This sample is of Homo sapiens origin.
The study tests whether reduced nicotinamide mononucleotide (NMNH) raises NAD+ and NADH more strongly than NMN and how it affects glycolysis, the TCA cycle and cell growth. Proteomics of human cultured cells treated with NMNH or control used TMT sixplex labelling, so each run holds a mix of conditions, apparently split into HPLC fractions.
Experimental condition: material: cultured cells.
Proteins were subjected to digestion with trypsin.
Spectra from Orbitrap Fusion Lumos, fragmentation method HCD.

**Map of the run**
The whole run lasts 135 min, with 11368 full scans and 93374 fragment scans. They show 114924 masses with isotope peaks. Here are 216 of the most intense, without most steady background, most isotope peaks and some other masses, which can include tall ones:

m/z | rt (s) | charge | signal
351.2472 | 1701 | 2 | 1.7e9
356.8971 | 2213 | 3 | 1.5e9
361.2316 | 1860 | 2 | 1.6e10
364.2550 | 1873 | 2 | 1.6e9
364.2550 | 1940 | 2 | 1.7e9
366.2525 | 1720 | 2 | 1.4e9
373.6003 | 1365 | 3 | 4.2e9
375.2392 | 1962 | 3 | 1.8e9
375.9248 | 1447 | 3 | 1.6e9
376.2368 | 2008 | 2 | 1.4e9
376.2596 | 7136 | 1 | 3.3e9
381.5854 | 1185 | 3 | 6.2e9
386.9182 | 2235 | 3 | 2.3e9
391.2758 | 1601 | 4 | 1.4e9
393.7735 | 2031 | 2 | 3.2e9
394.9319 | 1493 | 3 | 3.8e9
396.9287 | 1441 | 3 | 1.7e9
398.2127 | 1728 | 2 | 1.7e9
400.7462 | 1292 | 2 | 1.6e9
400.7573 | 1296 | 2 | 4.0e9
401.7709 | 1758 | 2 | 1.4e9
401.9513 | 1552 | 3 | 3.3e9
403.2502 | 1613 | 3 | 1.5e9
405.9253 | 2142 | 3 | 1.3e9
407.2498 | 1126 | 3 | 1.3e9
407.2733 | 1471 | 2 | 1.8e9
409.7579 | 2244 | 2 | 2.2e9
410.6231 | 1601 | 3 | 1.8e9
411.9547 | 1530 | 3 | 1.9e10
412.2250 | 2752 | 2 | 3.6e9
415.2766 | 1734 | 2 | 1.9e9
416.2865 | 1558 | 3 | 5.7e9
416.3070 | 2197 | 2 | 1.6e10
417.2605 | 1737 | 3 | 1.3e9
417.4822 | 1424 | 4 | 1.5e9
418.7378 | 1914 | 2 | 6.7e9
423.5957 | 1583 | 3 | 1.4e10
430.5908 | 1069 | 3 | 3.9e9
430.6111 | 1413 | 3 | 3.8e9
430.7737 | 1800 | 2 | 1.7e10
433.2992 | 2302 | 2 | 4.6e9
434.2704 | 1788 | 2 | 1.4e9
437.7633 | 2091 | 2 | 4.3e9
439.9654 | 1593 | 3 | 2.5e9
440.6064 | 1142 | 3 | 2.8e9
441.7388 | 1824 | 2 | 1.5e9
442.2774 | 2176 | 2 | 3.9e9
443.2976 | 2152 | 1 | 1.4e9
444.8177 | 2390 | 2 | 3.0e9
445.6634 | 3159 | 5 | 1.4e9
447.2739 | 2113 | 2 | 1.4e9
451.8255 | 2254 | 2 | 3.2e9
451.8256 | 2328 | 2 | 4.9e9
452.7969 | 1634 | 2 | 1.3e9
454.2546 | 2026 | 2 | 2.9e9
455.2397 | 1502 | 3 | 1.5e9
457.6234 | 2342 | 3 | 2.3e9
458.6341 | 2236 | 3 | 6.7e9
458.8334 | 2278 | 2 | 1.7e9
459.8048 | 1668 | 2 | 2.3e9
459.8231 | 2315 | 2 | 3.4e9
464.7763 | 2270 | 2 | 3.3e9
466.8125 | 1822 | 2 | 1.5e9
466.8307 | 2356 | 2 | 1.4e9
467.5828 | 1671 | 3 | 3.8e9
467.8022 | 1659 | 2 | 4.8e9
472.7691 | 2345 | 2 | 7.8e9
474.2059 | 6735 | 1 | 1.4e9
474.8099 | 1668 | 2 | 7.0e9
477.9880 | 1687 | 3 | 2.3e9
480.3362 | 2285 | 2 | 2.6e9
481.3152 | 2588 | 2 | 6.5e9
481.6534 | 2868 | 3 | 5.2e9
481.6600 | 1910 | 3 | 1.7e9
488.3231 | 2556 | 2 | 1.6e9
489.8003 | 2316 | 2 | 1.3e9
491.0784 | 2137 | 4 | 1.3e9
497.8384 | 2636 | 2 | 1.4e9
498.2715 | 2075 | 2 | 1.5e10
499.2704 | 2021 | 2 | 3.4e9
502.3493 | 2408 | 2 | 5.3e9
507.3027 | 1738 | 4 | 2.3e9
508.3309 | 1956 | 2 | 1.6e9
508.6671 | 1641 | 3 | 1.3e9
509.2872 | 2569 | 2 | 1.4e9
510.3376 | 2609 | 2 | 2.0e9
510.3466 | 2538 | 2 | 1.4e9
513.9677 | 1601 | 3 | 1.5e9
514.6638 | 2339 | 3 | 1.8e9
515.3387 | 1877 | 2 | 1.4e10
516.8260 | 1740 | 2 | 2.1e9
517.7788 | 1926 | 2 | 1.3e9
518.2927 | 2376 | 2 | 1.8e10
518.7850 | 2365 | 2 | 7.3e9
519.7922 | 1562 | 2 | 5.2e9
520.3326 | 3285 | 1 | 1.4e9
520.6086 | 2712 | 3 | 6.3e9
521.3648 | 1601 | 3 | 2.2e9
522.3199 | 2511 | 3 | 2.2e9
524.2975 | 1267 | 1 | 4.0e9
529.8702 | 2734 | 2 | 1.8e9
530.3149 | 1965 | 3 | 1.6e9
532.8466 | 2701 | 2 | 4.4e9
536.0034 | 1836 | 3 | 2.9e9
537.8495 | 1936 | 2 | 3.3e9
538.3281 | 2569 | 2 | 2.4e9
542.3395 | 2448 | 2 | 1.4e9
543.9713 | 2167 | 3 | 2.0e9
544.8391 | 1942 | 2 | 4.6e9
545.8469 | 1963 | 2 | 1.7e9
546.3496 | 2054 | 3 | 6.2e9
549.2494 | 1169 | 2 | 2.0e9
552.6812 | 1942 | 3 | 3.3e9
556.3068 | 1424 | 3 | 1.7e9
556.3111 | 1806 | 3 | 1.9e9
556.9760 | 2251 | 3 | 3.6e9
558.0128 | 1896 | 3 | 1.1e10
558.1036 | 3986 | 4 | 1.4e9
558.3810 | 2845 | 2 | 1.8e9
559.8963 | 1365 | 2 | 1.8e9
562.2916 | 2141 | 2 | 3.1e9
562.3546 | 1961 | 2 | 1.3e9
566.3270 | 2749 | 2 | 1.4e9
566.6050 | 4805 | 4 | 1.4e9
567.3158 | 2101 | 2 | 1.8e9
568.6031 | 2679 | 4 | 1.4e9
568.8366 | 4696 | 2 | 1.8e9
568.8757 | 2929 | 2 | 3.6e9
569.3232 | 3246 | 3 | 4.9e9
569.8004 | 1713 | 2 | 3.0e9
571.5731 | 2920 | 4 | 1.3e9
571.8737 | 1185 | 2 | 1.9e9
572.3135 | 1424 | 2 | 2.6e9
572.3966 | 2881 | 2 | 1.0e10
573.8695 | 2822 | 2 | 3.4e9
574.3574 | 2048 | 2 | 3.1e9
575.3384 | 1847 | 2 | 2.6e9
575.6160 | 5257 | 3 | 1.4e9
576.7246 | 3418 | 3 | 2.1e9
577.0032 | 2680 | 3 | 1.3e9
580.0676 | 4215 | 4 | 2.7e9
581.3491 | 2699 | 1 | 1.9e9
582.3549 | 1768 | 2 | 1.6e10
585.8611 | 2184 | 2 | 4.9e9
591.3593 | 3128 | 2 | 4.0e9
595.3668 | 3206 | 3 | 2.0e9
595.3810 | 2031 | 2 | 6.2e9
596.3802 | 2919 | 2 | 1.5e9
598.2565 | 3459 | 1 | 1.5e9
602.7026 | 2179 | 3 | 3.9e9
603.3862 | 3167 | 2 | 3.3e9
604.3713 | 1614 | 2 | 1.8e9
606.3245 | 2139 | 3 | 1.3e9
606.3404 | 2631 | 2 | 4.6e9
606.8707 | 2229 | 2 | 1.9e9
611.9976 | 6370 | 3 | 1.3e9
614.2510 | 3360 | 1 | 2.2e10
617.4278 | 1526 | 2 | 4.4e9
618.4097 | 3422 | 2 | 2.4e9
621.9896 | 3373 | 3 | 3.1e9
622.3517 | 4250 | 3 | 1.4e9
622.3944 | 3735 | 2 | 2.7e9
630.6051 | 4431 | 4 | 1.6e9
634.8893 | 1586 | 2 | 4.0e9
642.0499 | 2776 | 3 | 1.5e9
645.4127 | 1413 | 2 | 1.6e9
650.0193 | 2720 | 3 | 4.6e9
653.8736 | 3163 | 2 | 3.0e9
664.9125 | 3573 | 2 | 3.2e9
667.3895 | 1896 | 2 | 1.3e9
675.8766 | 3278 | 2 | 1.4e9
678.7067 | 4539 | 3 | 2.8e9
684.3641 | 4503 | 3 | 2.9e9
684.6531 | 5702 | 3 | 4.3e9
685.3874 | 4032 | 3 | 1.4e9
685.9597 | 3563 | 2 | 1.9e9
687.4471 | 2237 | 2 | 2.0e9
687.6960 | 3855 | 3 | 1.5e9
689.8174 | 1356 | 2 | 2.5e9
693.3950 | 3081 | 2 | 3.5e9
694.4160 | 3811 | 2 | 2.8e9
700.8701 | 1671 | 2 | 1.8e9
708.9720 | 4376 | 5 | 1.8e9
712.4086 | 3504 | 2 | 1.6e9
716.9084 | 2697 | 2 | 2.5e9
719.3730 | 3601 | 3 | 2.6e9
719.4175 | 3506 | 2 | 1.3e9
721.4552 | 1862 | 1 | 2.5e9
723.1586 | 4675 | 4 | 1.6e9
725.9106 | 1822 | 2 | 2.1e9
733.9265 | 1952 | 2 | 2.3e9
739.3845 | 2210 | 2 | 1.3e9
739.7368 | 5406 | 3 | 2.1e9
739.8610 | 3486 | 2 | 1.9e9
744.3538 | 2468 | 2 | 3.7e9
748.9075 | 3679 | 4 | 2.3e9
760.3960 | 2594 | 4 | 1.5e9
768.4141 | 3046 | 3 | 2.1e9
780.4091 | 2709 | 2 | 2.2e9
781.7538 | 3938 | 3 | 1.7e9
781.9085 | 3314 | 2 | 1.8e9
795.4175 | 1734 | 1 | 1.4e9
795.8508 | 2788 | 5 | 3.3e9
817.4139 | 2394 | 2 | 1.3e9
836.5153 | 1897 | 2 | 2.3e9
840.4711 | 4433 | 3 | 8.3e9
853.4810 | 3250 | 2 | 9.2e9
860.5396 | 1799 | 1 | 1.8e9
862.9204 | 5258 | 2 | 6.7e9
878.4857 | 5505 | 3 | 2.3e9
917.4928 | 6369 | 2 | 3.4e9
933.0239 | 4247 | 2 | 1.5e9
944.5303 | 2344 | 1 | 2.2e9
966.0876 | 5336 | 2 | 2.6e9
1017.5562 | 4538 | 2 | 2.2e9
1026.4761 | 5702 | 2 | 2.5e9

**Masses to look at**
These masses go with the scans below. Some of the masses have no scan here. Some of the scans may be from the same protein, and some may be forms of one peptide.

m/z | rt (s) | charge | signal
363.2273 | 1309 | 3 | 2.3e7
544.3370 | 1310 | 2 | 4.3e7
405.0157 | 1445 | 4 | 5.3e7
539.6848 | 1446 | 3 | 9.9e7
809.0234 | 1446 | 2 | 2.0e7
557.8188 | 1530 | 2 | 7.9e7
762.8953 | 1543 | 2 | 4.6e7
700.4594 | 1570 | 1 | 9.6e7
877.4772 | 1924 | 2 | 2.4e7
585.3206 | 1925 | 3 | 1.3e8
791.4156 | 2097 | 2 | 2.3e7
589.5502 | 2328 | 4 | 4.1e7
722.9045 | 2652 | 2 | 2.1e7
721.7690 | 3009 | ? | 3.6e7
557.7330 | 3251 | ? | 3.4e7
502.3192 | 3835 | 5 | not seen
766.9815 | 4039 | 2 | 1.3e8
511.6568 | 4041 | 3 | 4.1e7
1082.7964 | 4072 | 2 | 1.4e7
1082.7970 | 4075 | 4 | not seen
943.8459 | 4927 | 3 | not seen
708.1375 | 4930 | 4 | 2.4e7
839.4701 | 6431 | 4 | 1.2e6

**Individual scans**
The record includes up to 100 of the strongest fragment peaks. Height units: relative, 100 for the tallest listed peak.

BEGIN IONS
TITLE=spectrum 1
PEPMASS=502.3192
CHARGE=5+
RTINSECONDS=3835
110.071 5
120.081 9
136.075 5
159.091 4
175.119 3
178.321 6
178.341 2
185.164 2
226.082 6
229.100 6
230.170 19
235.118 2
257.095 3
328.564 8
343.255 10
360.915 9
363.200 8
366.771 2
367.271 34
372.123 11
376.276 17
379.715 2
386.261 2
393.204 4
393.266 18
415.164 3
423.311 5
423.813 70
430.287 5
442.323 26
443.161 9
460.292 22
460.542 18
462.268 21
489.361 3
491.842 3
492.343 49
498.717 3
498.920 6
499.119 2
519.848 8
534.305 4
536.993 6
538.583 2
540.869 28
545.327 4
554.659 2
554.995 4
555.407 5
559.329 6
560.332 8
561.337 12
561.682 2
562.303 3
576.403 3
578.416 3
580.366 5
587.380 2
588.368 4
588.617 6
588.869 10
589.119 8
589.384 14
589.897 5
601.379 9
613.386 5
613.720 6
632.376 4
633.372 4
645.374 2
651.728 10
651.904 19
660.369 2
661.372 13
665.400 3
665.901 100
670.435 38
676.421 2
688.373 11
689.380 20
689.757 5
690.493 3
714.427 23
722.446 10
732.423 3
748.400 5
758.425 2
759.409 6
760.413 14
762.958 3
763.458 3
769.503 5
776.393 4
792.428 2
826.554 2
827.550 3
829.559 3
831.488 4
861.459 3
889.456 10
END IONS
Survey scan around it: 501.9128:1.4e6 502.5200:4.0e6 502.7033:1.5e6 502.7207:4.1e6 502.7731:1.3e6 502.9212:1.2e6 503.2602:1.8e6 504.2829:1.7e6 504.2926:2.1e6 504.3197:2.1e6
Assignments: 376.28 -> y(1) +K[+229.1629], 367.27 -> y(2)^2 +K[+229.1629], 423.81 -> y(3)^2 +I, 492.34 -> y(4)^2 +H, 328.56 -> y(4)^3, 540.87 -> y(5)^2 +P, 360.92 -> y(5)^3, 393.27 -> y(6)^3 +P, 580.37 -> y(10)^3, 613.39 -> y(11)^3 +V, 651.73 -> y(12)^3 +D, 722.45 -> y(14)^3 +VI, 343.26 -> b(1) +[+229.1629]-L, 442.32 -> b(2) +V, 555.41 -> b(3) +I, 670.44 -> b(4) +D, 769.50 -> b(5) +V, 519.85 -> b(7)^2 +IR, 601.38 -> b(8)^2 +Y, 665.90 -> b(9)^2 +E, 714.43 -> b(10)^2 +P, 762.96 -> b(11)^2 +P, 831.49 -> b(12)^2 +H, 554.66 -> b(12)^3, 498.72 -> precursor-18^5, 498.92 -> precursor-17^5, 235.12 -> internal PH, 562.30 -> internal IRYE, 110.07 -> imm(H), 136.08 -> imm(Y), 230.17 -> cleaved tag, 499.12 -> precursor-17^5 M+1, 555.00 -> b(12)^3 M+1, 613.72 -> y(11)^3 M+1, 763.46 -> b(11)^2 M+1
Best candidate: [+229.1629]-LVIDVIRYEPPHIK[+229.1629]K[+229.1629] (confidence 0.99)
Protein: Structural maintenance of chromosomes protein 1A (SMC1A, Q14683)

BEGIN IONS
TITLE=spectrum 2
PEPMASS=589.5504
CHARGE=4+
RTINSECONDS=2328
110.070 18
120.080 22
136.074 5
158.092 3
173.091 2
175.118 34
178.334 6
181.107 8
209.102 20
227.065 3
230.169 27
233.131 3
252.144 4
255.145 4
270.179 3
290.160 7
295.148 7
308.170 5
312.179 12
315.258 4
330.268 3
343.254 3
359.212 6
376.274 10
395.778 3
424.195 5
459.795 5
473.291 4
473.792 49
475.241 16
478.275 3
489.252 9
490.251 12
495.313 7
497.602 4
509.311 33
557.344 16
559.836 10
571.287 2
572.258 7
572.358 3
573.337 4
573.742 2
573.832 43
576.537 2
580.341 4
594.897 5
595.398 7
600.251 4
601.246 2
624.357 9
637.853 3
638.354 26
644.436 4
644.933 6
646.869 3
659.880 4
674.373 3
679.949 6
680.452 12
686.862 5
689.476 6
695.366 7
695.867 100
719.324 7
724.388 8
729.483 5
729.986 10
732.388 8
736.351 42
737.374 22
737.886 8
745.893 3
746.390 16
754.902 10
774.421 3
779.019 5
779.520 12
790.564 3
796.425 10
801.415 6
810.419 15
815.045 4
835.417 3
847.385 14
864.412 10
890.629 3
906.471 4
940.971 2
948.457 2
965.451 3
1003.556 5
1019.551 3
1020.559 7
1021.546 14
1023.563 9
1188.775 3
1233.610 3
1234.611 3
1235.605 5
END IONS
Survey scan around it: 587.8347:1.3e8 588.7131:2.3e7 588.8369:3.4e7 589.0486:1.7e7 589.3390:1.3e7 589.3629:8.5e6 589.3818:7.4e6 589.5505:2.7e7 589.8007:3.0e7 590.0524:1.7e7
Assignments: 175.12 -> y(1) +R, 312.18 -> y(2) +H, 475.24 -> y(3) +Y, 295.15 -> y(4)^2 +N, 736.35 -> y(5) +F, 864.41 -> y(6) +Q, 965.45 -> y(7) +T, 359.21 -> b(1) +[+229.1629]-E, 490.25 -> b(2) +M, 473.79 -> b(4)^2 +VK[+229.1629], 509.31 -> b(5)^2 +A, 573.83 -> b(6)^2 +E, 638.35 -> b(7)^2 +E, 695.87 -> b(8)^2 +D, 746.39 -> b(9)^2 +T, 810.42 -> b(10)^2 +Q, 940.97 -> b(12)^2 +FN, 158.09 -> y(1)-17, 572.26 -> y(4)-17, 719.32 -> y(5)-17, 847.39 -> y(6)-17, 424.20 -> y(6)-17^2, 686.86 -> b(8)-18^2, 801.42 -> b(10)-18^2, 110.07 -> imm(H), 120.08 -> imm(F), 136.07 -> imm(Y), 230.17 -> cleaved tag
Best candidate: [+229.1629]-EMVK[+229.1629]AEEDTQFNYHR (confidence 0.99)
Protein: Structural maintenance of chromosomes protein 1A (SMC1A, Q14683)

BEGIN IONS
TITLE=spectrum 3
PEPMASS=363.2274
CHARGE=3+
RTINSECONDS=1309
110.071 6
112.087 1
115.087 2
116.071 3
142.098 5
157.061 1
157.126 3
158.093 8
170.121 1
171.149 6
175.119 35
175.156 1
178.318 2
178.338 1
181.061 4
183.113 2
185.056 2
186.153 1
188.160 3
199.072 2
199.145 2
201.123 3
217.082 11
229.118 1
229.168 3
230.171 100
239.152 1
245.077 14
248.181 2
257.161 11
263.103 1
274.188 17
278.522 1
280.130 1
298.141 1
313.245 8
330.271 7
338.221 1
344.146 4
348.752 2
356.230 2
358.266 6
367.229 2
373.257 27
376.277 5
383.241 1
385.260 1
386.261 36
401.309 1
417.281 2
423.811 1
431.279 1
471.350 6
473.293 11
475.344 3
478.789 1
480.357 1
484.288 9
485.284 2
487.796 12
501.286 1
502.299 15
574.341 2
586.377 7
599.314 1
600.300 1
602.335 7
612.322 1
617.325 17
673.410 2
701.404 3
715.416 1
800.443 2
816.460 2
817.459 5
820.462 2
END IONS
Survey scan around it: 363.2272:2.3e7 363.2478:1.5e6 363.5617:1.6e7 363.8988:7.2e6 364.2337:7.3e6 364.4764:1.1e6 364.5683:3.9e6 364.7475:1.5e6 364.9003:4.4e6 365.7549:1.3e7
Assignments: 175.12 -> y(1) +R, 274.19 -> y(2) +V, 373.26 -> y(3) +V, 502.30 -> y(4) +E, 617.33 -> y(5) +D, 487.80 -> y(6)^2 +K[+229.1629], 471.35 -> b(2) +LK[+229.1629], 586.38 -> b(3) +D, 715.42 -> b(4) +E, 158.09 -> y(1)-17, 257.16 -> y(2)-17, 356.23 -> y(3)-17, 484.29 -> y(4)-18, 599.31 -> y(5)-18, 600.30 -> y(5)-17, 478.79 -> y(6)-18^2, 344.15 -> internal DEV, 602.34 -> internal K[+229.1629]DE, 701.40 -> internal K[+229.1629]DEV, 112.09 -> imm(R-17), 230.17 -> cleaved tag
Best candidate: LK[+229.1629]DEVVR (confidence 0.99)
Protein: Structural maintenance of chromosomes protein 1A (SMC1A, Q14683)

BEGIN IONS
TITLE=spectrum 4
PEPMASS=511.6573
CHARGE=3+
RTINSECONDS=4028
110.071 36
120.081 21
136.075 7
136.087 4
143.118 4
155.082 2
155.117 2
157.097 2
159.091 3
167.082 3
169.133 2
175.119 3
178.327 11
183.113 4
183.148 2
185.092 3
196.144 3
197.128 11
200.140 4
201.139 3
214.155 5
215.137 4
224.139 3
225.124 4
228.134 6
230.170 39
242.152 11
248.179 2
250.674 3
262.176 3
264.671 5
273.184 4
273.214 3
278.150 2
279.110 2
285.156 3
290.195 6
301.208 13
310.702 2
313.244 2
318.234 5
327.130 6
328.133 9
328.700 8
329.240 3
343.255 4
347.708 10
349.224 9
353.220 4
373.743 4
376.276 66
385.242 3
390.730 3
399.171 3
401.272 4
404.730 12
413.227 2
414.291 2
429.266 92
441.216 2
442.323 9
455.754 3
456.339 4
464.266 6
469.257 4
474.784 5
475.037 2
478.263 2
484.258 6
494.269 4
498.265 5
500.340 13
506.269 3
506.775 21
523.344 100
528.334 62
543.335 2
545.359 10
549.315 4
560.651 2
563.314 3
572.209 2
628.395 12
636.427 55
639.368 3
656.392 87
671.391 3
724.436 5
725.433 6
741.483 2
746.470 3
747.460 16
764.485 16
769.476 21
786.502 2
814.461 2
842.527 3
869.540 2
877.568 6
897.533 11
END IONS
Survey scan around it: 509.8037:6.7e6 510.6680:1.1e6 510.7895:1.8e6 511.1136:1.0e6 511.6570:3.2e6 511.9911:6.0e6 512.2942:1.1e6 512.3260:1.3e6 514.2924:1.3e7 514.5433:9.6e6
Assignments: 376.28 -> y(1) +K[+229.1629], 523.34 -> y(2) +F, 262.18 -> y(2)^2, 636.43 -> y(3) +L, 764.49 -> y(4) +Q, 877.57 -> y(5) +L, 301.21 -> b(1) +[+229.1629]-A, 429.27 -> b(2) +Q, 528.33 -> b(3) +V, 656.39 -> b(4) +Q, 769.48 -> b(5) +L, 897.53 -> b(6) +Q, 747.46 -> y(4)-17, 639.37 -> b(4)-17, 273.21 -> a(1), 401.27 -> a(2), 500.34 -> a(3), 628.40 -> a(4), 741.48 -> a(5), 869.54 -> a(6), 200.14 -> internal QV-28, 214.16 -> internal QL-28, 228.13 -> internal QV, 242.15 -> internal QL, 120.08 -> imm(F), 230.17 -> cleaved tag
Best candidate: [+229.1629]-AQVQLQLFK[+229.1629] (confidence 0.99)
Protein: Structural maintenance of chromosomes protein 1A (SMC1A, Q14683)

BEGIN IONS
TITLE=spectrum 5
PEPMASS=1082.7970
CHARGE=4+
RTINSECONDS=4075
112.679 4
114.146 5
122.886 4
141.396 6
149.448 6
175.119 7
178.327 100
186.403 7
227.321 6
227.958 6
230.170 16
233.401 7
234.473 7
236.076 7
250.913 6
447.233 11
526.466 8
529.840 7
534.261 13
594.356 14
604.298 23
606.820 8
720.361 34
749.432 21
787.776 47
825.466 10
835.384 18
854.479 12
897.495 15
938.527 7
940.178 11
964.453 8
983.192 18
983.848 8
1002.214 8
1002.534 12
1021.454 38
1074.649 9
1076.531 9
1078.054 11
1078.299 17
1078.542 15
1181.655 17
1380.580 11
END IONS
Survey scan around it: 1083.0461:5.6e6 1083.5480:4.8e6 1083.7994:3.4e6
Assignments: 175.12 -> y(1) +R, 447.23 -> y(4) +GSQ, 534.26 -> y(5) +S, 720.36 -> y(7) +SV, 835.38 -> y(8) +D, 1021.45 -> y(10) +GE, 1380.58 -> y(14), 604.30 -> b(3) +[+229.1629]-MQD, 1074.65 -> b(5) +IK[+229.1629], 594.36 -> b(6)^2 +L, 749.43 -> b(14)^3, 787.78 -> b(15)^3 +D, 825.47 -> b(16)^3 +I, 854.48 -> b(17)^3 +S, 940.18 -> b(19)^3 +QE, 983.19 -> b(20)^3 +E, 1002.21 -> b(21)^3 +G, 1078.05 -> precursor-18^4, 1078.30 -> precursor-17^4, 230.17 -> cleaved tag, 1078.54 -> precursor-17^4 M+1
Best candidate: [+229.1629]-MQDIK[+229.1629]LPLSK[+229.1629]GTMDDISQEEGSSQGEDSVSGSQR at M+1 (confidence 0.90)
Protein: Structural maintenance of chromosomes protein 1A (SMC1A, Q14683)

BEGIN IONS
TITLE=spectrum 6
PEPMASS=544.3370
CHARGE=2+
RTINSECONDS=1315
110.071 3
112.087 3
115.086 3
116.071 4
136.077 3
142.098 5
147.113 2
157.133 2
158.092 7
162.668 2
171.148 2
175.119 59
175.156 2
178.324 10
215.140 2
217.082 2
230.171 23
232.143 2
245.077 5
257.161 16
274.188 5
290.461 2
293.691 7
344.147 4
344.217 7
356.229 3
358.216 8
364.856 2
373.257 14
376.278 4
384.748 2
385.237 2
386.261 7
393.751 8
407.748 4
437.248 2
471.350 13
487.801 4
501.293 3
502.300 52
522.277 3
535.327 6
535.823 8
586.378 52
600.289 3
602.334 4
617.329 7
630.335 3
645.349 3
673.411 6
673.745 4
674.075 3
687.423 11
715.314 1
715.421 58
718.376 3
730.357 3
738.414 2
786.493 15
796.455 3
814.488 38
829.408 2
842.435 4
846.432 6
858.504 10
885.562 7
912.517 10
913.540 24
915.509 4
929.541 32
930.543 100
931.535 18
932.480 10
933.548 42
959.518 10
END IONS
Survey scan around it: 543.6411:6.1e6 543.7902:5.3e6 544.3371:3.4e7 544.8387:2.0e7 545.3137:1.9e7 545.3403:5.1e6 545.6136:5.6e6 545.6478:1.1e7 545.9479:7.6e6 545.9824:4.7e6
The same neutral mass as scan 3, at another charge and at about the same time. Recurring here: scan 3's b(3), b(4), y(1), y(2), y(3), y(4), y(5) and y(6)^2.
Assignments: 175.12 -> y(1) +R, 274.19 -> y(2) +V, 373.26 -> y(3) +V, 502.30 -> y(4) +E, 617.33 -> y(5) +D, 487.80 -> y(6)^2 +K[+229.1629], 471.35 -> b(2) +LK[+229.1629], 586.38 -> b(3) +D, 715.42 -> b(4) +E, 358.22 -> b(4)^2, 814.49 -> b(5) +V, 407.75 -> b(5)^2, 158.09 -> y(1)-17, 257.16 -> y(2)-17, 356.23 -> y(3)-17, 687.42 -> a(4), 786.49 -> a(5), 535.82 -> precursor-17^2, 217.08 -> internal DE-28, 245.08 -> internal DE, 344.15 -> internal DEV, 602.33 -> internal K[+229.1629]DE, 112.09 -> imm(R-17), 230.17 -> cleaved tag
Best candidate: LK[+229.1629]DEVVR (confidence 0.99)
Protein: Structural maintenance of chromosomes protein 1A (SMC1A, Q14683)

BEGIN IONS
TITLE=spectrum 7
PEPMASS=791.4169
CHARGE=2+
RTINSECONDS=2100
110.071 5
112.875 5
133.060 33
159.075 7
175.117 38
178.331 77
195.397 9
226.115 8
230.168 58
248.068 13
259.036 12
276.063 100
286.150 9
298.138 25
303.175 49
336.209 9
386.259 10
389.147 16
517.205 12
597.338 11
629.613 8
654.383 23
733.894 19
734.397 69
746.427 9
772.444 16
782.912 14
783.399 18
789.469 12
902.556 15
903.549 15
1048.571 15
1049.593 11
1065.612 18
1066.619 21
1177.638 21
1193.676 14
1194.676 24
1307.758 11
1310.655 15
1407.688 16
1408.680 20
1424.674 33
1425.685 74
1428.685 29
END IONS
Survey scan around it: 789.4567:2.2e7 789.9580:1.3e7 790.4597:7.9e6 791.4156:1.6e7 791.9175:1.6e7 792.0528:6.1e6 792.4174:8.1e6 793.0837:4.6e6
Assignments: 175.12 -> y(1) +R, 303.18 -> y(2) +Q, 789.47 -> y(4) +K[+229.1629]E, 902.56 -> y(5) +I, 1065.61 -> y(6) +Y, 1193.68 -> y(7) +Q, 597.34 -> y(7)^2, 733.89 -> y(9)^2 +C[+57.0215]I, 276.06 -> b(2) +DC[+57.0215], 389.15 -> b(3) +I, 517.21 -> b(4) +Q, 1407.69 -> b(9), 286.15 -> y(2)-17, 772.44 -> y(4)-17, 1048.57 -> y(6)-17, 248.07 -> a(2), 230.17 -> cleaved tag, 1066.62 -> y(6) M+1, 1408.68 -> b(9) M+1
Best candidate: DC[+57.0215]IQYIK[+229.1629]EQR (confidence 0.99)
Protein: Structural maintenance of chromosomes protein 1A (SMC1A, Q14683)

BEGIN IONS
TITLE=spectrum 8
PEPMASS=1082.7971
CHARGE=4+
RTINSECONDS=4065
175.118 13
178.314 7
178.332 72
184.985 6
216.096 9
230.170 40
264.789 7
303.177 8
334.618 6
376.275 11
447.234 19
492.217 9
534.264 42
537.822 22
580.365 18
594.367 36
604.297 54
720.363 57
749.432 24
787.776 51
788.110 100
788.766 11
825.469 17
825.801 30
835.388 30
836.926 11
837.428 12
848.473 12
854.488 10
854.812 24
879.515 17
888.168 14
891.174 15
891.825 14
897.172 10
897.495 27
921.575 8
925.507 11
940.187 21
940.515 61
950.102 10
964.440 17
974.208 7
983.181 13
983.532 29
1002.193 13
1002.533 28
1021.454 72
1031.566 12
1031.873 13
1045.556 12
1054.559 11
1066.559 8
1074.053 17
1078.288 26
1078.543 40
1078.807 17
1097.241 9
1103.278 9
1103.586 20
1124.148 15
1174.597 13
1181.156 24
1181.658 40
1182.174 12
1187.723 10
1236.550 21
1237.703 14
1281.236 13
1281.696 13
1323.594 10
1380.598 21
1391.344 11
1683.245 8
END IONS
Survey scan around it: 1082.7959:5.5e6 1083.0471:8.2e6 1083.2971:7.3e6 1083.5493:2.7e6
Assignments: 175.12 -> y(1) +R, 303.18 -> y(2) +Q, 447.23 -> y(4) +GS, 534.26 -> y(5) +S, 720.36 -> y(7) +SV, 835.39 -> y(8) +D, 964.44 -> y(9) +E, 1021.45 -> y(10) +G, 1236.55 -> y(12) +SQ, 1323.59 -> y(13) +S, 1380.60 -> y(14) +G, 604.30 -> b(3) +[+229.1629]-MQD, 537.82 -> b(5)^2 +IK[+229.1629], 1187.72 -> b(6) +L, 594.37 -> b(6)^2, 921.58 -> b(10)^2, 950.10 -> b(11)^2 +G, 749.43 -> b(14)^3 +TMD, 1181.16 -> b(15)^2 +D, 787.78 -> b(15)^3, 1237.70 -> b(16)^2 +I, 825.47 -> b(16)^3, 1281.24 -> b(17)^2 +S, 854.49 -> b(17)^3, 897.17 -> b(18)^3 +Q, 940.19 -> b(19)^3 +E, 983.18 -> b(20)^3 +E, 1002.19 -> b(21)^3 +G, 1078.29 -> precursor-17^4, 216.10 -> internal SQ, 230.17 -> cleaved tag, 788.11 -> b(15)^3 M+1, 825.80 -> b(16)^3 M+1, 940.52 -> b(19)^3 M+1, 1002.53 -> b(21)^3 M+1, 1078.54 -> precursor-17^4 M+1, 1181.66 -> b(15)^2 M+1
Best candidate: [+229.1629]-MQDIK[+229.1629]LPLSK[+229.1629]GTMDDISQEEGSSQGEDSVSGSQR at M+1 (confidence 0.99)
Protein: Structural maintenance of chromosomes protein 1A (SMC1A, Q14683)

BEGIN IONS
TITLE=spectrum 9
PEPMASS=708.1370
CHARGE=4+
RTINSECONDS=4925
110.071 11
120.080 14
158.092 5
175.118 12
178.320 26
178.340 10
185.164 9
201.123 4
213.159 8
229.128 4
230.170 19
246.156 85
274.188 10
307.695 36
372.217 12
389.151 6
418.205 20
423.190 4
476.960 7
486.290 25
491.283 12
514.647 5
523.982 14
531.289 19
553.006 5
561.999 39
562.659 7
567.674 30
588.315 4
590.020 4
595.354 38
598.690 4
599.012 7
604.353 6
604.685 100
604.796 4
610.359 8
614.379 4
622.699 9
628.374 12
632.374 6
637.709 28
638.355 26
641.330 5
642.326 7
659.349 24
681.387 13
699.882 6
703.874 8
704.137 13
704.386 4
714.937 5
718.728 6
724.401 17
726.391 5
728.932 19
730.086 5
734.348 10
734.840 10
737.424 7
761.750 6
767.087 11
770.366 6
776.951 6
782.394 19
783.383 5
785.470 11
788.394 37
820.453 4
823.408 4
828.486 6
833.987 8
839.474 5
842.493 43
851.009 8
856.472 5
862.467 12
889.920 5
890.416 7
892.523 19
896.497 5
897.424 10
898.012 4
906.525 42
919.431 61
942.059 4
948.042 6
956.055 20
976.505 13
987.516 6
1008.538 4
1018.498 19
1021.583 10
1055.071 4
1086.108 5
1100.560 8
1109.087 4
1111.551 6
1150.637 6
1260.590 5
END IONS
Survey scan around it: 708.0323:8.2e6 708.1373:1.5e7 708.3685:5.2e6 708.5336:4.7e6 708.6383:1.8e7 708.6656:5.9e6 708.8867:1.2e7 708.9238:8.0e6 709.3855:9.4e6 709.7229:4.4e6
Assignments: 175.12 -> y(1) +R, 246.16 -> y(2) +A, 418.21 -> y(4) +GD, 531.29 -> y(5) +L, 659.35 -> y(6) +Q, 788.39 -> y(7) +E, 919.43 -> y(8) +M, 1018.50 -> y(9) +V, 1260.59 -> y(11) +NQ, 987.52 -> y(15)^2, 614.38 -> b(3) +[+229.1629]-RID, 307.70 -> b(3)^2, 372.22 -> b(4)^2 +E, 728.93 -> b(8)^2, 486.29 -> b(8)^3, 785.47 -> b(9)^2 +L, 523.98 -> b(9)^3, 842.49 -> b(10)^2 +N, 562.00 -> b(10)^3, 906.53 -> b(11)^2 +Q, 604.69 -> b(11)^3, 956.06 -> b(12)^2 +V, 637.71 -> b(12)^3, 1021.58 -> b(13)^2 +M, 681.39 -> b(13)^3, 1086.11 -> b(14)^2 +E, 724.40 -> b(14)^3, 767.09 -> b(15)^3 +Q, 158.09 -> y(1)-17, 229.13 -> y(2)-17, 641.33 -> y(6)-18, 642.33 -> y(6)-17, 726.39 -> b(4)-17, 839.47 -> b(5)-17, 776.95 -> b(9)-17^2, 833.99 -> b(10)-17^2, 898.01 -> b(11)-17^2, 703.87 -> precursor-17^4, 389.15 -> internal MEQ, 230.17 -> cleaved tag
Best candidate: [+229.1629]-RIDEINK[+229.1629]ELNQVMEQLGDAR (confidence 0.99)
Protein: Structural maintenance of chromosomes protein 1A (SMC1A, Q14683)

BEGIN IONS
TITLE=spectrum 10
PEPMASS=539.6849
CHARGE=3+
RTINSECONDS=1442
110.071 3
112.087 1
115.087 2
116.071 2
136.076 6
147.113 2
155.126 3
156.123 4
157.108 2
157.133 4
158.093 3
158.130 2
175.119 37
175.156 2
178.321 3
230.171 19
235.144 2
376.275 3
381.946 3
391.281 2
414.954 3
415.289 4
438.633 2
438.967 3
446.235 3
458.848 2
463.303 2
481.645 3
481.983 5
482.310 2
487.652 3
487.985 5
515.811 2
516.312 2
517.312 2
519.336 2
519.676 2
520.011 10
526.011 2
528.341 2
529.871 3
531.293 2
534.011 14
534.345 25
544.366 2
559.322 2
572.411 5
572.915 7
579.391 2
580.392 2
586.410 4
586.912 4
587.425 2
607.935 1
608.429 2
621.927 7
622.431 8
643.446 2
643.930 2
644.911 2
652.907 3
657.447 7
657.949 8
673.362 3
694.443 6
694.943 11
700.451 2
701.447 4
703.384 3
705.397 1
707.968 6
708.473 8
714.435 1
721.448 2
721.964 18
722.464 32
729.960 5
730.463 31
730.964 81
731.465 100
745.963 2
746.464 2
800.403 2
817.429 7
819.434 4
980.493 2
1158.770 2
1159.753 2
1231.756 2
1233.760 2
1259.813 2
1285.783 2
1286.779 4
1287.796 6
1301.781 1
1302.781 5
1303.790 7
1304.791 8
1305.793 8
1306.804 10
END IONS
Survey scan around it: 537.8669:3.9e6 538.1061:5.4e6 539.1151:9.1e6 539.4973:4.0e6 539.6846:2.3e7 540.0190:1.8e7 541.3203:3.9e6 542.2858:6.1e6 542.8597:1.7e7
Assignments: 175.12 -> y(1) +R, 446.24 -> y(4) +AAE, 559.32 -> y(5) +I, 673.36 -> y(6) +N, 515.81 -> y(7)^2 +K[+229.1629], 587.43 -> b(1) +[+229.1629]-K[+229.1629], 529.87 -> b(3)^2 +K[+229.1629]N, 586.41 -> b(4)^2 +I, 621.93 -> b(5)^2 +A, 657.45 -> b(6)^2 +A, 721.96 -> b(7)^2 +E, 157.11 -> y(1)-18, 158.09 -> y(1)-17, 534.01 -> precursor-17^3, 112.09 -> imm(R-17), 230.17 -> cleaved tag, 516.31 -> y(7)^2 M+1, 534.35 -> precursor-17^3 M+1, 586.91 -> b(4)^2 M+1, 622.43 -> b(5)^2 M+1, 657.95 -> b(6)^2 M+1
Best candidate: [+229.1629]-K[+229.1629]K[+229.1629]NIAAER (confidence 0.99)
Protein: Structural maintenance of chromosomes protein 1A (SMC1A, Q14683) (or a close relative)

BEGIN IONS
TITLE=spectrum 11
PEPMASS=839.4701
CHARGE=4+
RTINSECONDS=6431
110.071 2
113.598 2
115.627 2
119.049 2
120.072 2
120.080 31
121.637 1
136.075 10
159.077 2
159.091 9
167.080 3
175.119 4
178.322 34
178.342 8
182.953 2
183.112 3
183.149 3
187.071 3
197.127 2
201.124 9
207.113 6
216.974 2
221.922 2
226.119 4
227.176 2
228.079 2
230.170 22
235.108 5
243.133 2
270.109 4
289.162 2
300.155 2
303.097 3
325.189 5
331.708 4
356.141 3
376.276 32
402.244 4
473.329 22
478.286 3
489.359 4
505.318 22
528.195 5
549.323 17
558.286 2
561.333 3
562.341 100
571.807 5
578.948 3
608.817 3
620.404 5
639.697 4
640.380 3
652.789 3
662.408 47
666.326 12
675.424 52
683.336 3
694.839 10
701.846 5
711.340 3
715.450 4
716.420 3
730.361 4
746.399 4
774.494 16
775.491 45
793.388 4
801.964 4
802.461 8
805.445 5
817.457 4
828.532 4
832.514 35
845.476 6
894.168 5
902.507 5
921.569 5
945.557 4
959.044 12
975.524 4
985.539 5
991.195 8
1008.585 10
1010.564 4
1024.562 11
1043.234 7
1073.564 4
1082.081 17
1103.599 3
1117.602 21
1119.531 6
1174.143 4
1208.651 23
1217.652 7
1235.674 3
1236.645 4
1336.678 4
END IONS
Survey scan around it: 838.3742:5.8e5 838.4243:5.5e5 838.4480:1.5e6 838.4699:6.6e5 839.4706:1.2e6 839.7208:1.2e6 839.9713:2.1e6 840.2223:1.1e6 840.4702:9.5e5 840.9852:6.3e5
Assignments: 376.28 -> y(1) +K[+229.1629], 505.32 -> y(2) +E, 562.34 -> y(3) +G, 675.42 -> y(4) +L, 774.49 -> y(5) +V, 921.57 -> y(6) +F, 1008.59 -> y(7) +S, 478.29 -> b(2) +[+229.1629]-FT, 549.32 -> b(3) +A, 662.41 -> b(4) +I, 775.49 -> b(5) +I, 832.51 -> b(6) +G, 801.96 -> b(12)^2, 845.48 -> b(13)^2 +S, 902.51 -> b(14)^2 +N, 959.04 -> b(15)^2 +L, 1024.56 -> b(16)^2 +M, 1082.08 -> b(17)^2 +D, 1117.60 -> b(18)^2 +A, 1174.14 -> b(19)^2 +I, 1217.65 -> b(20)^2 +S, 1073.56 -> b(17)-17^2, 1208.65 -> b(20)-18^2, 159.08 -> internal DA-28, 183.11 -> internal IS-18, 187.07 -> internal DA, 201.12 -> internal IS, 207.11 -> internal SF-28, 227.18 -> internal II, 235.11 -> internal SF, 270.11 -> internal GPN[+0.9840], 300.16 -> internal DAI, 120.08 -> imm(F), 230.17 -> cleaved tag
Best candidate: [+229.1629]-FTAIIGPN[+0.9840]GSGK[+229.1629]SNLMDAISFVLGEK[+229.1629] (confidence 0.90)
Protein: Structural maintenance of chromosomes protein 1A (SMC1A, Q14683)

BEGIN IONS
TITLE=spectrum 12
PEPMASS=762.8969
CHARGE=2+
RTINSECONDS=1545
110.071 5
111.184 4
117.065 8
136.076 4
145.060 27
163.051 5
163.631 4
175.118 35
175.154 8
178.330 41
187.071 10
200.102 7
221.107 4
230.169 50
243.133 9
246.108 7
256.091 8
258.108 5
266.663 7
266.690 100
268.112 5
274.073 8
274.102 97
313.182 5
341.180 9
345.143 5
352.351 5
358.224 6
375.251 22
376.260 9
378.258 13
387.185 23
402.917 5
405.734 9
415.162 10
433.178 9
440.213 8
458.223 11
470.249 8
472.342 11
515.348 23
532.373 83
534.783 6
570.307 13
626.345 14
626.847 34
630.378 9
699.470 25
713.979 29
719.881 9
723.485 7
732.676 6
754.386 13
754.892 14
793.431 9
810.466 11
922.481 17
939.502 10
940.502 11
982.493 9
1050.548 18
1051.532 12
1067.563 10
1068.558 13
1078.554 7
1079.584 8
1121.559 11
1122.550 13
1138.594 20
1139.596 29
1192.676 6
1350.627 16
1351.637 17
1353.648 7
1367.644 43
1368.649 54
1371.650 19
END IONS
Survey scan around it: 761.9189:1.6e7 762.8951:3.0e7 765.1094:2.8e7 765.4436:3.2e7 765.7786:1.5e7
Assignments: 175.12 -> y(1) +R, 532.37 -> y(2) +K[+229.1629], 810.47 -> y(4) +YD, 939.50 -> y(5) +E, 1067.56 -> y(6) +Q, 1138.59 -> y(7) +A, 626.35 -> y(8)^2 +L, 145.06 -> b(2) +SG, 274.10 -> b(3) +E, 387.19 -> b(4) +L, 458.22 -> b(5) +A, 515.35 -> y(2)-17, 630.38 -> y(3)-17, 793.43 -> y(4)-17, 922.48 -> y(5)-17, 256.09 -> b(3)-18, 440.21 -> b(5)-18, 117.07 -> a(2), 246.11 -> a(3), 754.39 -> precursor-17^2, 136.08 -> imm(Y), 230.17 -> cleaved tag, 754.89 -> precursor-17^2 M+1, 940.50 -> y(5) M+1
Best candidate: SGELAQEYDK[+229.1629]R (confidence 0.99)
Protein: Structural maintenance of chromosomes protein 1A (SMC1A, Q14683)

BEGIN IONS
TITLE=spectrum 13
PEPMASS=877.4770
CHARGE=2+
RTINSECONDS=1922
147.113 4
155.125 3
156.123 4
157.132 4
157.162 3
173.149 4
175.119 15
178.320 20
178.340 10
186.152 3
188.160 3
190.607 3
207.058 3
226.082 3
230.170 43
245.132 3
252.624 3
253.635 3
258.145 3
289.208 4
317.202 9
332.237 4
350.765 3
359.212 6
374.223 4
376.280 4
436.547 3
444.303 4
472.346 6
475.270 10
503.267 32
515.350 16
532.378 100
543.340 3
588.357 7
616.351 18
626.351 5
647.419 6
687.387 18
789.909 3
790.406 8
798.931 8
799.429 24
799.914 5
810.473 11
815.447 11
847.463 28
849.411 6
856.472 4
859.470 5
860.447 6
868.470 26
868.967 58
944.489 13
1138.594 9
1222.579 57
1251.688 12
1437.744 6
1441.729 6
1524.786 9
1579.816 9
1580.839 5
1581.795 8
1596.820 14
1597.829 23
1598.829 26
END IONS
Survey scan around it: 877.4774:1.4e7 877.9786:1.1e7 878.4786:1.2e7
Relative to scan 12, the neutral mass is about 229.16 Da heavier. Shared peaks include scan 12's y(1), y(2), y(4) and y(8)^2. Moved by the same mass: scan 12's b(2) to 374.22, b(3) to 503.27, b(4) to 616.35, b(5) to 687.39.
Assignments: 175.12 -> y(1) +R, 532.38 -> y(2) +K[+229.1629], 810.47 -> y(4) +YD, 1251.69 -> y(8), 626.35 -> y(8)^2, 1437.74 -> y(10) +GE, 317.20 -> b(1) +[+229.1629]-S, 374.22 -> b(2) +G, 503.27 -> b(3) +E, 616.35 -> b(4) +L, 687.39 -> b(5) +A, 815.45 -> b(6) +Q, 944.49 -> b(7) +E, 1222.58 -> b(9) +YD, 515.35 -> y(2)-17, 289.21 -> a(1), 475.27 -> a(3), 588.36 -> a(4), 868.47 -> precursor-18^2, 868.97 -> precursor-17^2, 230.17 -> cleaved tag
Best candidate: [+229.1629]-SGELAQEYDK[+229.1629]R (confidence 0.99)
Protein: Structural maintenance of chromosomes protein 1A (SMC1A, Q14683)

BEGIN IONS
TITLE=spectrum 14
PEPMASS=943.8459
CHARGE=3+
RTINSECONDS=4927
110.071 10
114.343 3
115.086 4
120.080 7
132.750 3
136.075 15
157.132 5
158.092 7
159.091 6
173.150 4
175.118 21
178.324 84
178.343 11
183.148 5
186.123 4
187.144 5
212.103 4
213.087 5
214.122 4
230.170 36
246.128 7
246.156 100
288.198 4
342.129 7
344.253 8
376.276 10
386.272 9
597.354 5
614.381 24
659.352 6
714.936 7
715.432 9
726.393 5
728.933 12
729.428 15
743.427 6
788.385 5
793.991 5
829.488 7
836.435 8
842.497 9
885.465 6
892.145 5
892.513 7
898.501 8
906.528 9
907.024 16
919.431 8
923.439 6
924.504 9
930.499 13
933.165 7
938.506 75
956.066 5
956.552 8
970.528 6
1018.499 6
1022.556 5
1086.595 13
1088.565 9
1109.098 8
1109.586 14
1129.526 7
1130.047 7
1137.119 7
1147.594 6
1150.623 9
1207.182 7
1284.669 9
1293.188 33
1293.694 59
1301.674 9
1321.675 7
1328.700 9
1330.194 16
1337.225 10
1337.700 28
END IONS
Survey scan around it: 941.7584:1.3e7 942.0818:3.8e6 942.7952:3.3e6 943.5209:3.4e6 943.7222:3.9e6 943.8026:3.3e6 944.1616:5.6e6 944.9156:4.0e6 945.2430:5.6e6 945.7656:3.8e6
The same neutral mass as scan 9, at another charge and at about the same time. The peaks in common include scan 9's b(11)^2, b(12)^2, y(1), y(2), y(6), y(7), y(8) and y(9).
Assignments: 175.12 -> y(1) +R, 246.16 -> y(2) +A, 659.35 -> y(6), 788.39 -> y(7) +E, 919.43 -> y(8) +M, 1018.50 -> y(9) +V, 930.50 -> y(14)^2, 386.27 -> b(1) +[+229.1629]-R, 614.38 -> b(3) +ID, 743.43 -> b(4) +E, 728.93 -> b(8)^2, 842.50 -> b(10)^2 +LN, 906.53 -> b(11)^2 +Q, 956.07 -> b(12)^2 +V, 158.09 -> y(1)-17, 1129.53 -> y(10)-17, 597.35 -> b(3)-17, 726.39 -> b(4)-17, 715.43 -> a(4), 230.17 -> cleaved tag, 729.43 -> b(8)^2 M+1, 907.02 -> b(11)^2 M+1
Best candidate: [+229.1629]-RIDEINK[+229.1629]ELNQVMEQLGDAR (confidence 0.99)
Protein: Structural maintenance of chromosomes protein 1A (SMC1A, Q14683)

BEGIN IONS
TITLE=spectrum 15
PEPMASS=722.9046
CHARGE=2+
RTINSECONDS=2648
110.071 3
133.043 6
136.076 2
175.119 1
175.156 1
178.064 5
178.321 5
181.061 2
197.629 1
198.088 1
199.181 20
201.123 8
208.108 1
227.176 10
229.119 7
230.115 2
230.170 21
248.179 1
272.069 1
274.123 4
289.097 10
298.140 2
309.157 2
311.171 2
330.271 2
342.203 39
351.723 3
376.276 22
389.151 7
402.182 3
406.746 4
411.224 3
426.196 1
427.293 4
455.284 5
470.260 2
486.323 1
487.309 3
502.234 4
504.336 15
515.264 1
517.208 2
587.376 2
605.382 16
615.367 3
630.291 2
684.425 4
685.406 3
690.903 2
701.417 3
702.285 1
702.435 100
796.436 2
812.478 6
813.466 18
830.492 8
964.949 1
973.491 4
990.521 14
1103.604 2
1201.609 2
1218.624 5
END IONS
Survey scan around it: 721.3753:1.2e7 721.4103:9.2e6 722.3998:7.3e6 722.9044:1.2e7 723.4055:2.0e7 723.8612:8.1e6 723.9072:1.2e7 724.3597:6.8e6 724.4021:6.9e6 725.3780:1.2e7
Assignments: 376.28 -> y(1) +K[+229.1629], 504.34 -> y(2) +Q, 605.38 -> y(3) +T, 702.44 -> y(4) +P, 830.49 -> y(5) +Q, 990.52 -> y(6) +C[+57.0215], 1103.60 -> y(7) +L, 1218.62 -> y(8) +D, 227.18 -> b(2) +LI, 342.20 -> b(3) +D, 455.28 -> b(4) +L, 486.32 -> y(2)-18, 487.31 -> y(2)-17, 587.38 -> y(3)-18, 684.43 -> y(4)-18, 685.41 -> y(4)-17, 812.48 -> y(5)-18, 813.47 -> y(5)-17, 406.75 -> y(5)-18^2, 973.49 -> y(6)-17, 1201.61 -> y(8)-17, 199.18 -> a(2), 427.29 -> a(4), 201.12 -> internal ID-28, 229.12 -> internal ID, 230.12 -> internal TQ, 274.12 -> internal LC[+57.0215], 289.10 -> internal C[+57.0215]Q, 389.15 -> internal DLC[+57.0215], 402.18 -> internal LC[+57.0215]Q, 502.23 -> internal IDLC[+57.0215], 517.21 -> internal DLC[+57.0215]Q, 133.04 -> imm(C(cam)), 230.17 -> cleaved tag
Best candidate: LIDLC[+57.0215]QPTQK[+229.1629] (confidence 0.99)
Protein: Structural maintenance of chromosomes protein 1A (SMC1A, Q14683)

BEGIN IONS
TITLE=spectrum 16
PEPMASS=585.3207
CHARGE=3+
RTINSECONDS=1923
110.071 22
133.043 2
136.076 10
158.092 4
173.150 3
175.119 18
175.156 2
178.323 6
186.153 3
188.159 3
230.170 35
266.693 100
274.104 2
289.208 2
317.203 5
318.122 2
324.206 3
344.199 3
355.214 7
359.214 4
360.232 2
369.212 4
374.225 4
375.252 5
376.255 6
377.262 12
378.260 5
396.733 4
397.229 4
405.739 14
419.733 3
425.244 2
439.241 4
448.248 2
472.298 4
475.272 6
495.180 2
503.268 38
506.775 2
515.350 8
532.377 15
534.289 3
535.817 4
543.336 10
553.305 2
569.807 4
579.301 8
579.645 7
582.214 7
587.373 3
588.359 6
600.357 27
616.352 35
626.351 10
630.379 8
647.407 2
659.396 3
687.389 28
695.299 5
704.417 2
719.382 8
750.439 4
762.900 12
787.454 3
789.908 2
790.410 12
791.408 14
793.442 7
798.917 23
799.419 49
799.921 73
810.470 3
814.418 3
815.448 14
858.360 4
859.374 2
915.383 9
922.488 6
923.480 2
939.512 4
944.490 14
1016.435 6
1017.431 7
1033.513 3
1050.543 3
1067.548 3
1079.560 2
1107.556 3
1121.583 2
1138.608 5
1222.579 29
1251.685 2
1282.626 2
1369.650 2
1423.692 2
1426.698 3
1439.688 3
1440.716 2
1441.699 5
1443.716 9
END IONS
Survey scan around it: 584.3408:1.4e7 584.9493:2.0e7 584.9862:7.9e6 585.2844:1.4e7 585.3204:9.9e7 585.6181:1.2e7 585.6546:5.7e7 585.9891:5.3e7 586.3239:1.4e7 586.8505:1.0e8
Same neutral mass as scan 13, in a different charge state and at about the same time. Shared peaks include scan 13's b(6), b(7), b(9), y(1), y(2), y(4), y(8) and y(8)^2.
Assignments: 175.12 -> y(1) +R, 532.38 -> y(2) +K[+229.1629], 266.69 -> y(2)^2, 647.41 -> y(3) +D, 324.21 -> y(3)^2, 810.47 -> y(4) +Y, 405.74 -> y(4)^2, 939.51 -> y(5) +E, 534.29 -> y(6)^2 +Q, 1138.61 -> y(7) +A, 569.81 -> y(7)^2, 1251.69 -> y(8) +L, 626.35 -> y(8)^2, 719.38 -> y(10)^2 +GE, 317.20 -> b(1) +[+229.1629]-S, 374.23 -> b(2) +G, 503.27 -> b(3) +E, 616.35 -> b(4) +L, 687.39 -> b(5) +A, 815.45 -> b(6) +Q, 944.49 -> b(7) +E, 1107.56 -> b(8) +Y, 1222.58 -> b(9) +D, 158.09 -> y(1)-17, 515.35 -> y(2)-17, 630.38 -> y(3)-17, 793.44 -> y(4)-17, 396.73 -> y(4)-18^2, 397.23 -> y(4)-17^2, 922.49 -> y(5)-17, 1050.54 -> y(6)-17, 1121.58 -> y(7)-17, 289.21 -> a(1), 475.27 -> a(3), 588.36 -> a(4), 659.40 -> a(5), 787.45 -> a(6), 1079.56 -> a(8), 579.65 -> precursor-17^3, 136.08 -> imm(Y), 230.17 -> cleaved tag
Best candidate: [+229.1629]-SGELAQEYDK[+229.1629]R (confidence 0.99)
Protein: Structural maintenance of chromosomes protein 1A (SMC1A, Q14683)
Further peaks fit a co-eluting peptide: [+229.1629]-ELAGHTGYLSC[+57.0215]C[+57.0215]R (3+), giving 472.30 -> b(2), 495.18 -> y(3), 543.34 -> b(3), 582.21 -> y(4), 600.36 -> b(4), 695.30 -> y(5), 858.36 -> y(6), 915.38 -> y(7), 1016.44 -> y(8)

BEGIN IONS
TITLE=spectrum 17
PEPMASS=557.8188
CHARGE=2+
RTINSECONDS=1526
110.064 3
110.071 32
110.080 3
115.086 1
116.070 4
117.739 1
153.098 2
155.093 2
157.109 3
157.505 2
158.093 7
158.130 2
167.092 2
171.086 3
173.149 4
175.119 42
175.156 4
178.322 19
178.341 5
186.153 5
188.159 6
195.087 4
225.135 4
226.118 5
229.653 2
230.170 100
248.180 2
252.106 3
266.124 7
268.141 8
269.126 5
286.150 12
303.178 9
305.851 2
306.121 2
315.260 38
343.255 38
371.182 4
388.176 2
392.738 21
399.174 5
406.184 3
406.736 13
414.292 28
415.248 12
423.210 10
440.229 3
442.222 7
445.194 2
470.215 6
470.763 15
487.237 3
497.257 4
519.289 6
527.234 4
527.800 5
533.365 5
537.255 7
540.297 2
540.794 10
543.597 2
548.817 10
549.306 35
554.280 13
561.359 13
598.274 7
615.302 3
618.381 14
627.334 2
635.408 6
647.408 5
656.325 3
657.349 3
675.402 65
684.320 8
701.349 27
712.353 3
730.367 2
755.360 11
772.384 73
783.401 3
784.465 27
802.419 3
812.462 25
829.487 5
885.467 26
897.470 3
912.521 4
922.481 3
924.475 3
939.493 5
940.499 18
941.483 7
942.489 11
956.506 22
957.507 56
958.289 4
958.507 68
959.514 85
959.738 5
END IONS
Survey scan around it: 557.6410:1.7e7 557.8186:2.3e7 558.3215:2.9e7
Assignments: 175.12 -> y(1) +R, 303.18 -> y(2) +Q, 497.26 -> y(4) +GH, 554.28 -> y(5) +G, 701.35 -> y(6) +F, 772.38 -> y(7) +A, 343.26 -> b(1) +[+229.1629]-I, 414.29 -> b(2) +A, 561.36 -> b(3) +F, 618.38 -> b(4) +G, 675.40 -> b(5) +G, 812.46 -> b(6) +H, 406.74 -> b(6)^2, 470.76 -> b(7)^2 +Q, 157.11 -> y(1)-18, 158.09 -> y(1)-17, 286.15 -> y(2)-17, 423.21 -> y(3)-17, 537.26 -> y(5)-17, 684.32 -> y(6)-17, 755.36 -> y(7)-17, 315.26 -> a(1), 533.37 -> a(3), 647.41 -> a(5), 784.47 -> a(6), 548.82 -> precursor-18^2, 549.31 -> precursor-17^2, 167.09 -> internal GH-28, 195.09 -> internal GH, 266.12 -> internal HQ, 399.17 -> internal FGGH, 110.07 -> imm(H), 230.17 -> cleaved tag
Best candidate: [+229.1629]-IAFGGHQR (confidence 0.99)
Protein: Structural maintenance of chromosomes protein 1A (SMC1A, Q14683)

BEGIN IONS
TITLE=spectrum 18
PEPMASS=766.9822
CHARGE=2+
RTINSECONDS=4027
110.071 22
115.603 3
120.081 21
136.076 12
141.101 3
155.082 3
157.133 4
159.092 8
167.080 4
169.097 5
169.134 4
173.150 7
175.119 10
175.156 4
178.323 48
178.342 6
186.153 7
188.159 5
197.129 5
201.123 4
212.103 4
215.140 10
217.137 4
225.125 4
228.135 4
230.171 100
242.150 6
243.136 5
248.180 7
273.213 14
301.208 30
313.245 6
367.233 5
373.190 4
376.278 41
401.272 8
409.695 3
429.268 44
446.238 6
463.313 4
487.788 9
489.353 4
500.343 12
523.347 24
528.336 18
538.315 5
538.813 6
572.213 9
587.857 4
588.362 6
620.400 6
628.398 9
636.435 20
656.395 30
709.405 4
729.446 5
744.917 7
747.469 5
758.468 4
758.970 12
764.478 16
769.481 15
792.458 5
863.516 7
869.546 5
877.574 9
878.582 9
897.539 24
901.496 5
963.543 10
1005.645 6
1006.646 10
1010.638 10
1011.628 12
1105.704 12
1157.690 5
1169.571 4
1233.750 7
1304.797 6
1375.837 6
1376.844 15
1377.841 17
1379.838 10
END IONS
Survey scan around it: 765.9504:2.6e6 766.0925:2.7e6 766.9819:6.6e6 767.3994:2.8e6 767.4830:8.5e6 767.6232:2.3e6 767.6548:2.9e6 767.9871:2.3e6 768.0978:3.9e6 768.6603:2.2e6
The same neutral mass as scan 4, in a different charge state and at about the same time. Shared peaks include scan 4's b(3), b(4), b(5), b(6), y(1), y(2), y(3) and y(5).
Assignments: 376.28 -> y(1) +K[+229.1629], 523.35 -> y(2) +F, 636.44 -> y(3) +L, 877.57 -> y(5) +LQ, 301.21 -> b(1) +[+229.1629]-A, 429.27 -> b(2) +Q, 528.34 -> b(3) +V, 656.40 -> b(4) +Q, 769.48 -> b(5) +L, 897.54 -> b(6) +Q, 1157.69 -> b(8) +LF, 747.47 -> y(4)-17, 273.21 -> a(1), 401.27 -> a(2), 500.34 -> a(3), 628.40 -> a(4), 869.55 -> a(6), 758.47 -> precursor-17^2, 120.08 -> imm(F), 230.17 -> cleaved tag, 878.58 -> y(5) M+1
Best candidate: [+229.1629]-AQVQLQLFK[+229.1629] (confidence 0.99)
Protein: Structural maintenance of chromosomes protein 1A (SMC1A, Q14683)

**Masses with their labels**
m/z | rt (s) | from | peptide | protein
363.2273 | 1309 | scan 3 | LK[+229.1629]DEVVR | SMC1A
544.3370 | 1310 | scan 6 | LK[+229.1629]DEVVR | SMC1A
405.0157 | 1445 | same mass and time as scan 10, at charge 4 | [+229.1629]-K[+229.1629]K[+229.1629]NIAAER | SMC1A (or a close relative)
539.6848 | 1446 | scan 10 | [+229.1629]-K[+229.1629]K[+229.1629]NIAAER | SMC1A (or a close relative)
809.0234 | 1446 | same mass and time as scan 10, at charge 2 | [+229.1629]-K[+229.1629]K[+229.1629]NIAAER | SMC1A (or a close relative)
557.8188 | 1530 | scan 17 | [+229.1629]-IAFGGHQR | SMC1A
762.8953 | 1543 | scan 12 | SGELAQEYDK[+229.1629]R | SMC1A
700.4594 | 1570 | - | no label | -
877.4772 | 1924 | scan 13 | [+229.1629]-SGELAQEYDK[+229.1629]R | SMC1A
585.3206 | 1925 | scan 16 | [+229.1629]-SGELAQEYDK[+229.1629]R | SMC1A
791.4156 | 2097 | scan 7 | DC[+57.0215]IQYIK[+229.1629]EQR | SMC1A
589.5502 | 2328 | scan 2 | [+229.1629]-EMVK[+229.1629]AEEDTQFNYHR | SMC1A
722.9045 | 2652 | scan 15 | LIDLC[+57.0215]QPTQK[+229.1629] | SMC1A
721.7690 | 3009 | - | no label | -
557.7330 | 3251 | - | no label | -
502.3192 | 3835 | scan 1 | [+229.1629]-LVIDVIRYEPPHIK[+229.1629]K[+229.1629] | SMC1A
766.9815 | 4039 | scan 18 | [+229.1629]-AQVQLQLFK[+229.1629] | SMC1A
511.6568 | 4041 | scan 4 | [+229.1629]-AQVQLQLFK[+229.1629] | SMC1A
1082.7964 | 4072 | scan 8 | [+229.1629]-MQDIK[+229.1629]LPLSK[+229.1629]GTMDDISQEEGSSQGEDSVSGSQR at M+1 | SMC1A
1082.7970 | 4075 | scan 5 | [+229.1629]-MQDIK[+229.1629]LPLSK[+229.1629]GTMDDISQEEGSSQGEDSVSGSQR at M+1 | SMC1A
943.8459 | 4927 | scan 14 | [+229.1629]-RIDEINK[+229.1629]ELNQVMEQLGDAR | SMC1A
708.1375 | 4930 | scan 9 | [+229.1629]-RIDEINK[+229.1629]ELNQVMEQLGDAR | SMC1A
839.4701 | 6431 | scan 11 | [+229.1629]-FTAIIGPN[+0.9840]GSGK[+229.1629]SNLMDAISFVLGEK[+229.1629] | SMC1A

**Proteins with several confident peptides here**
- Scans 1, 2, 3, 4, 5, 6, 7, 8, 9, 10, 11, 12, 13, 14, 15, 16, 17 and 18: 12 peptides of Structural maintenance of chromosomes protein 1A (SMC1A, Q14683). These scans cover residues 27-52, 161-171, 174-196, 212-227, 469-488, 519-528, 555-564, 593-607, 628-635 and 935-968 of its 1233 residues. 1 of the peptides could also come from a close relative.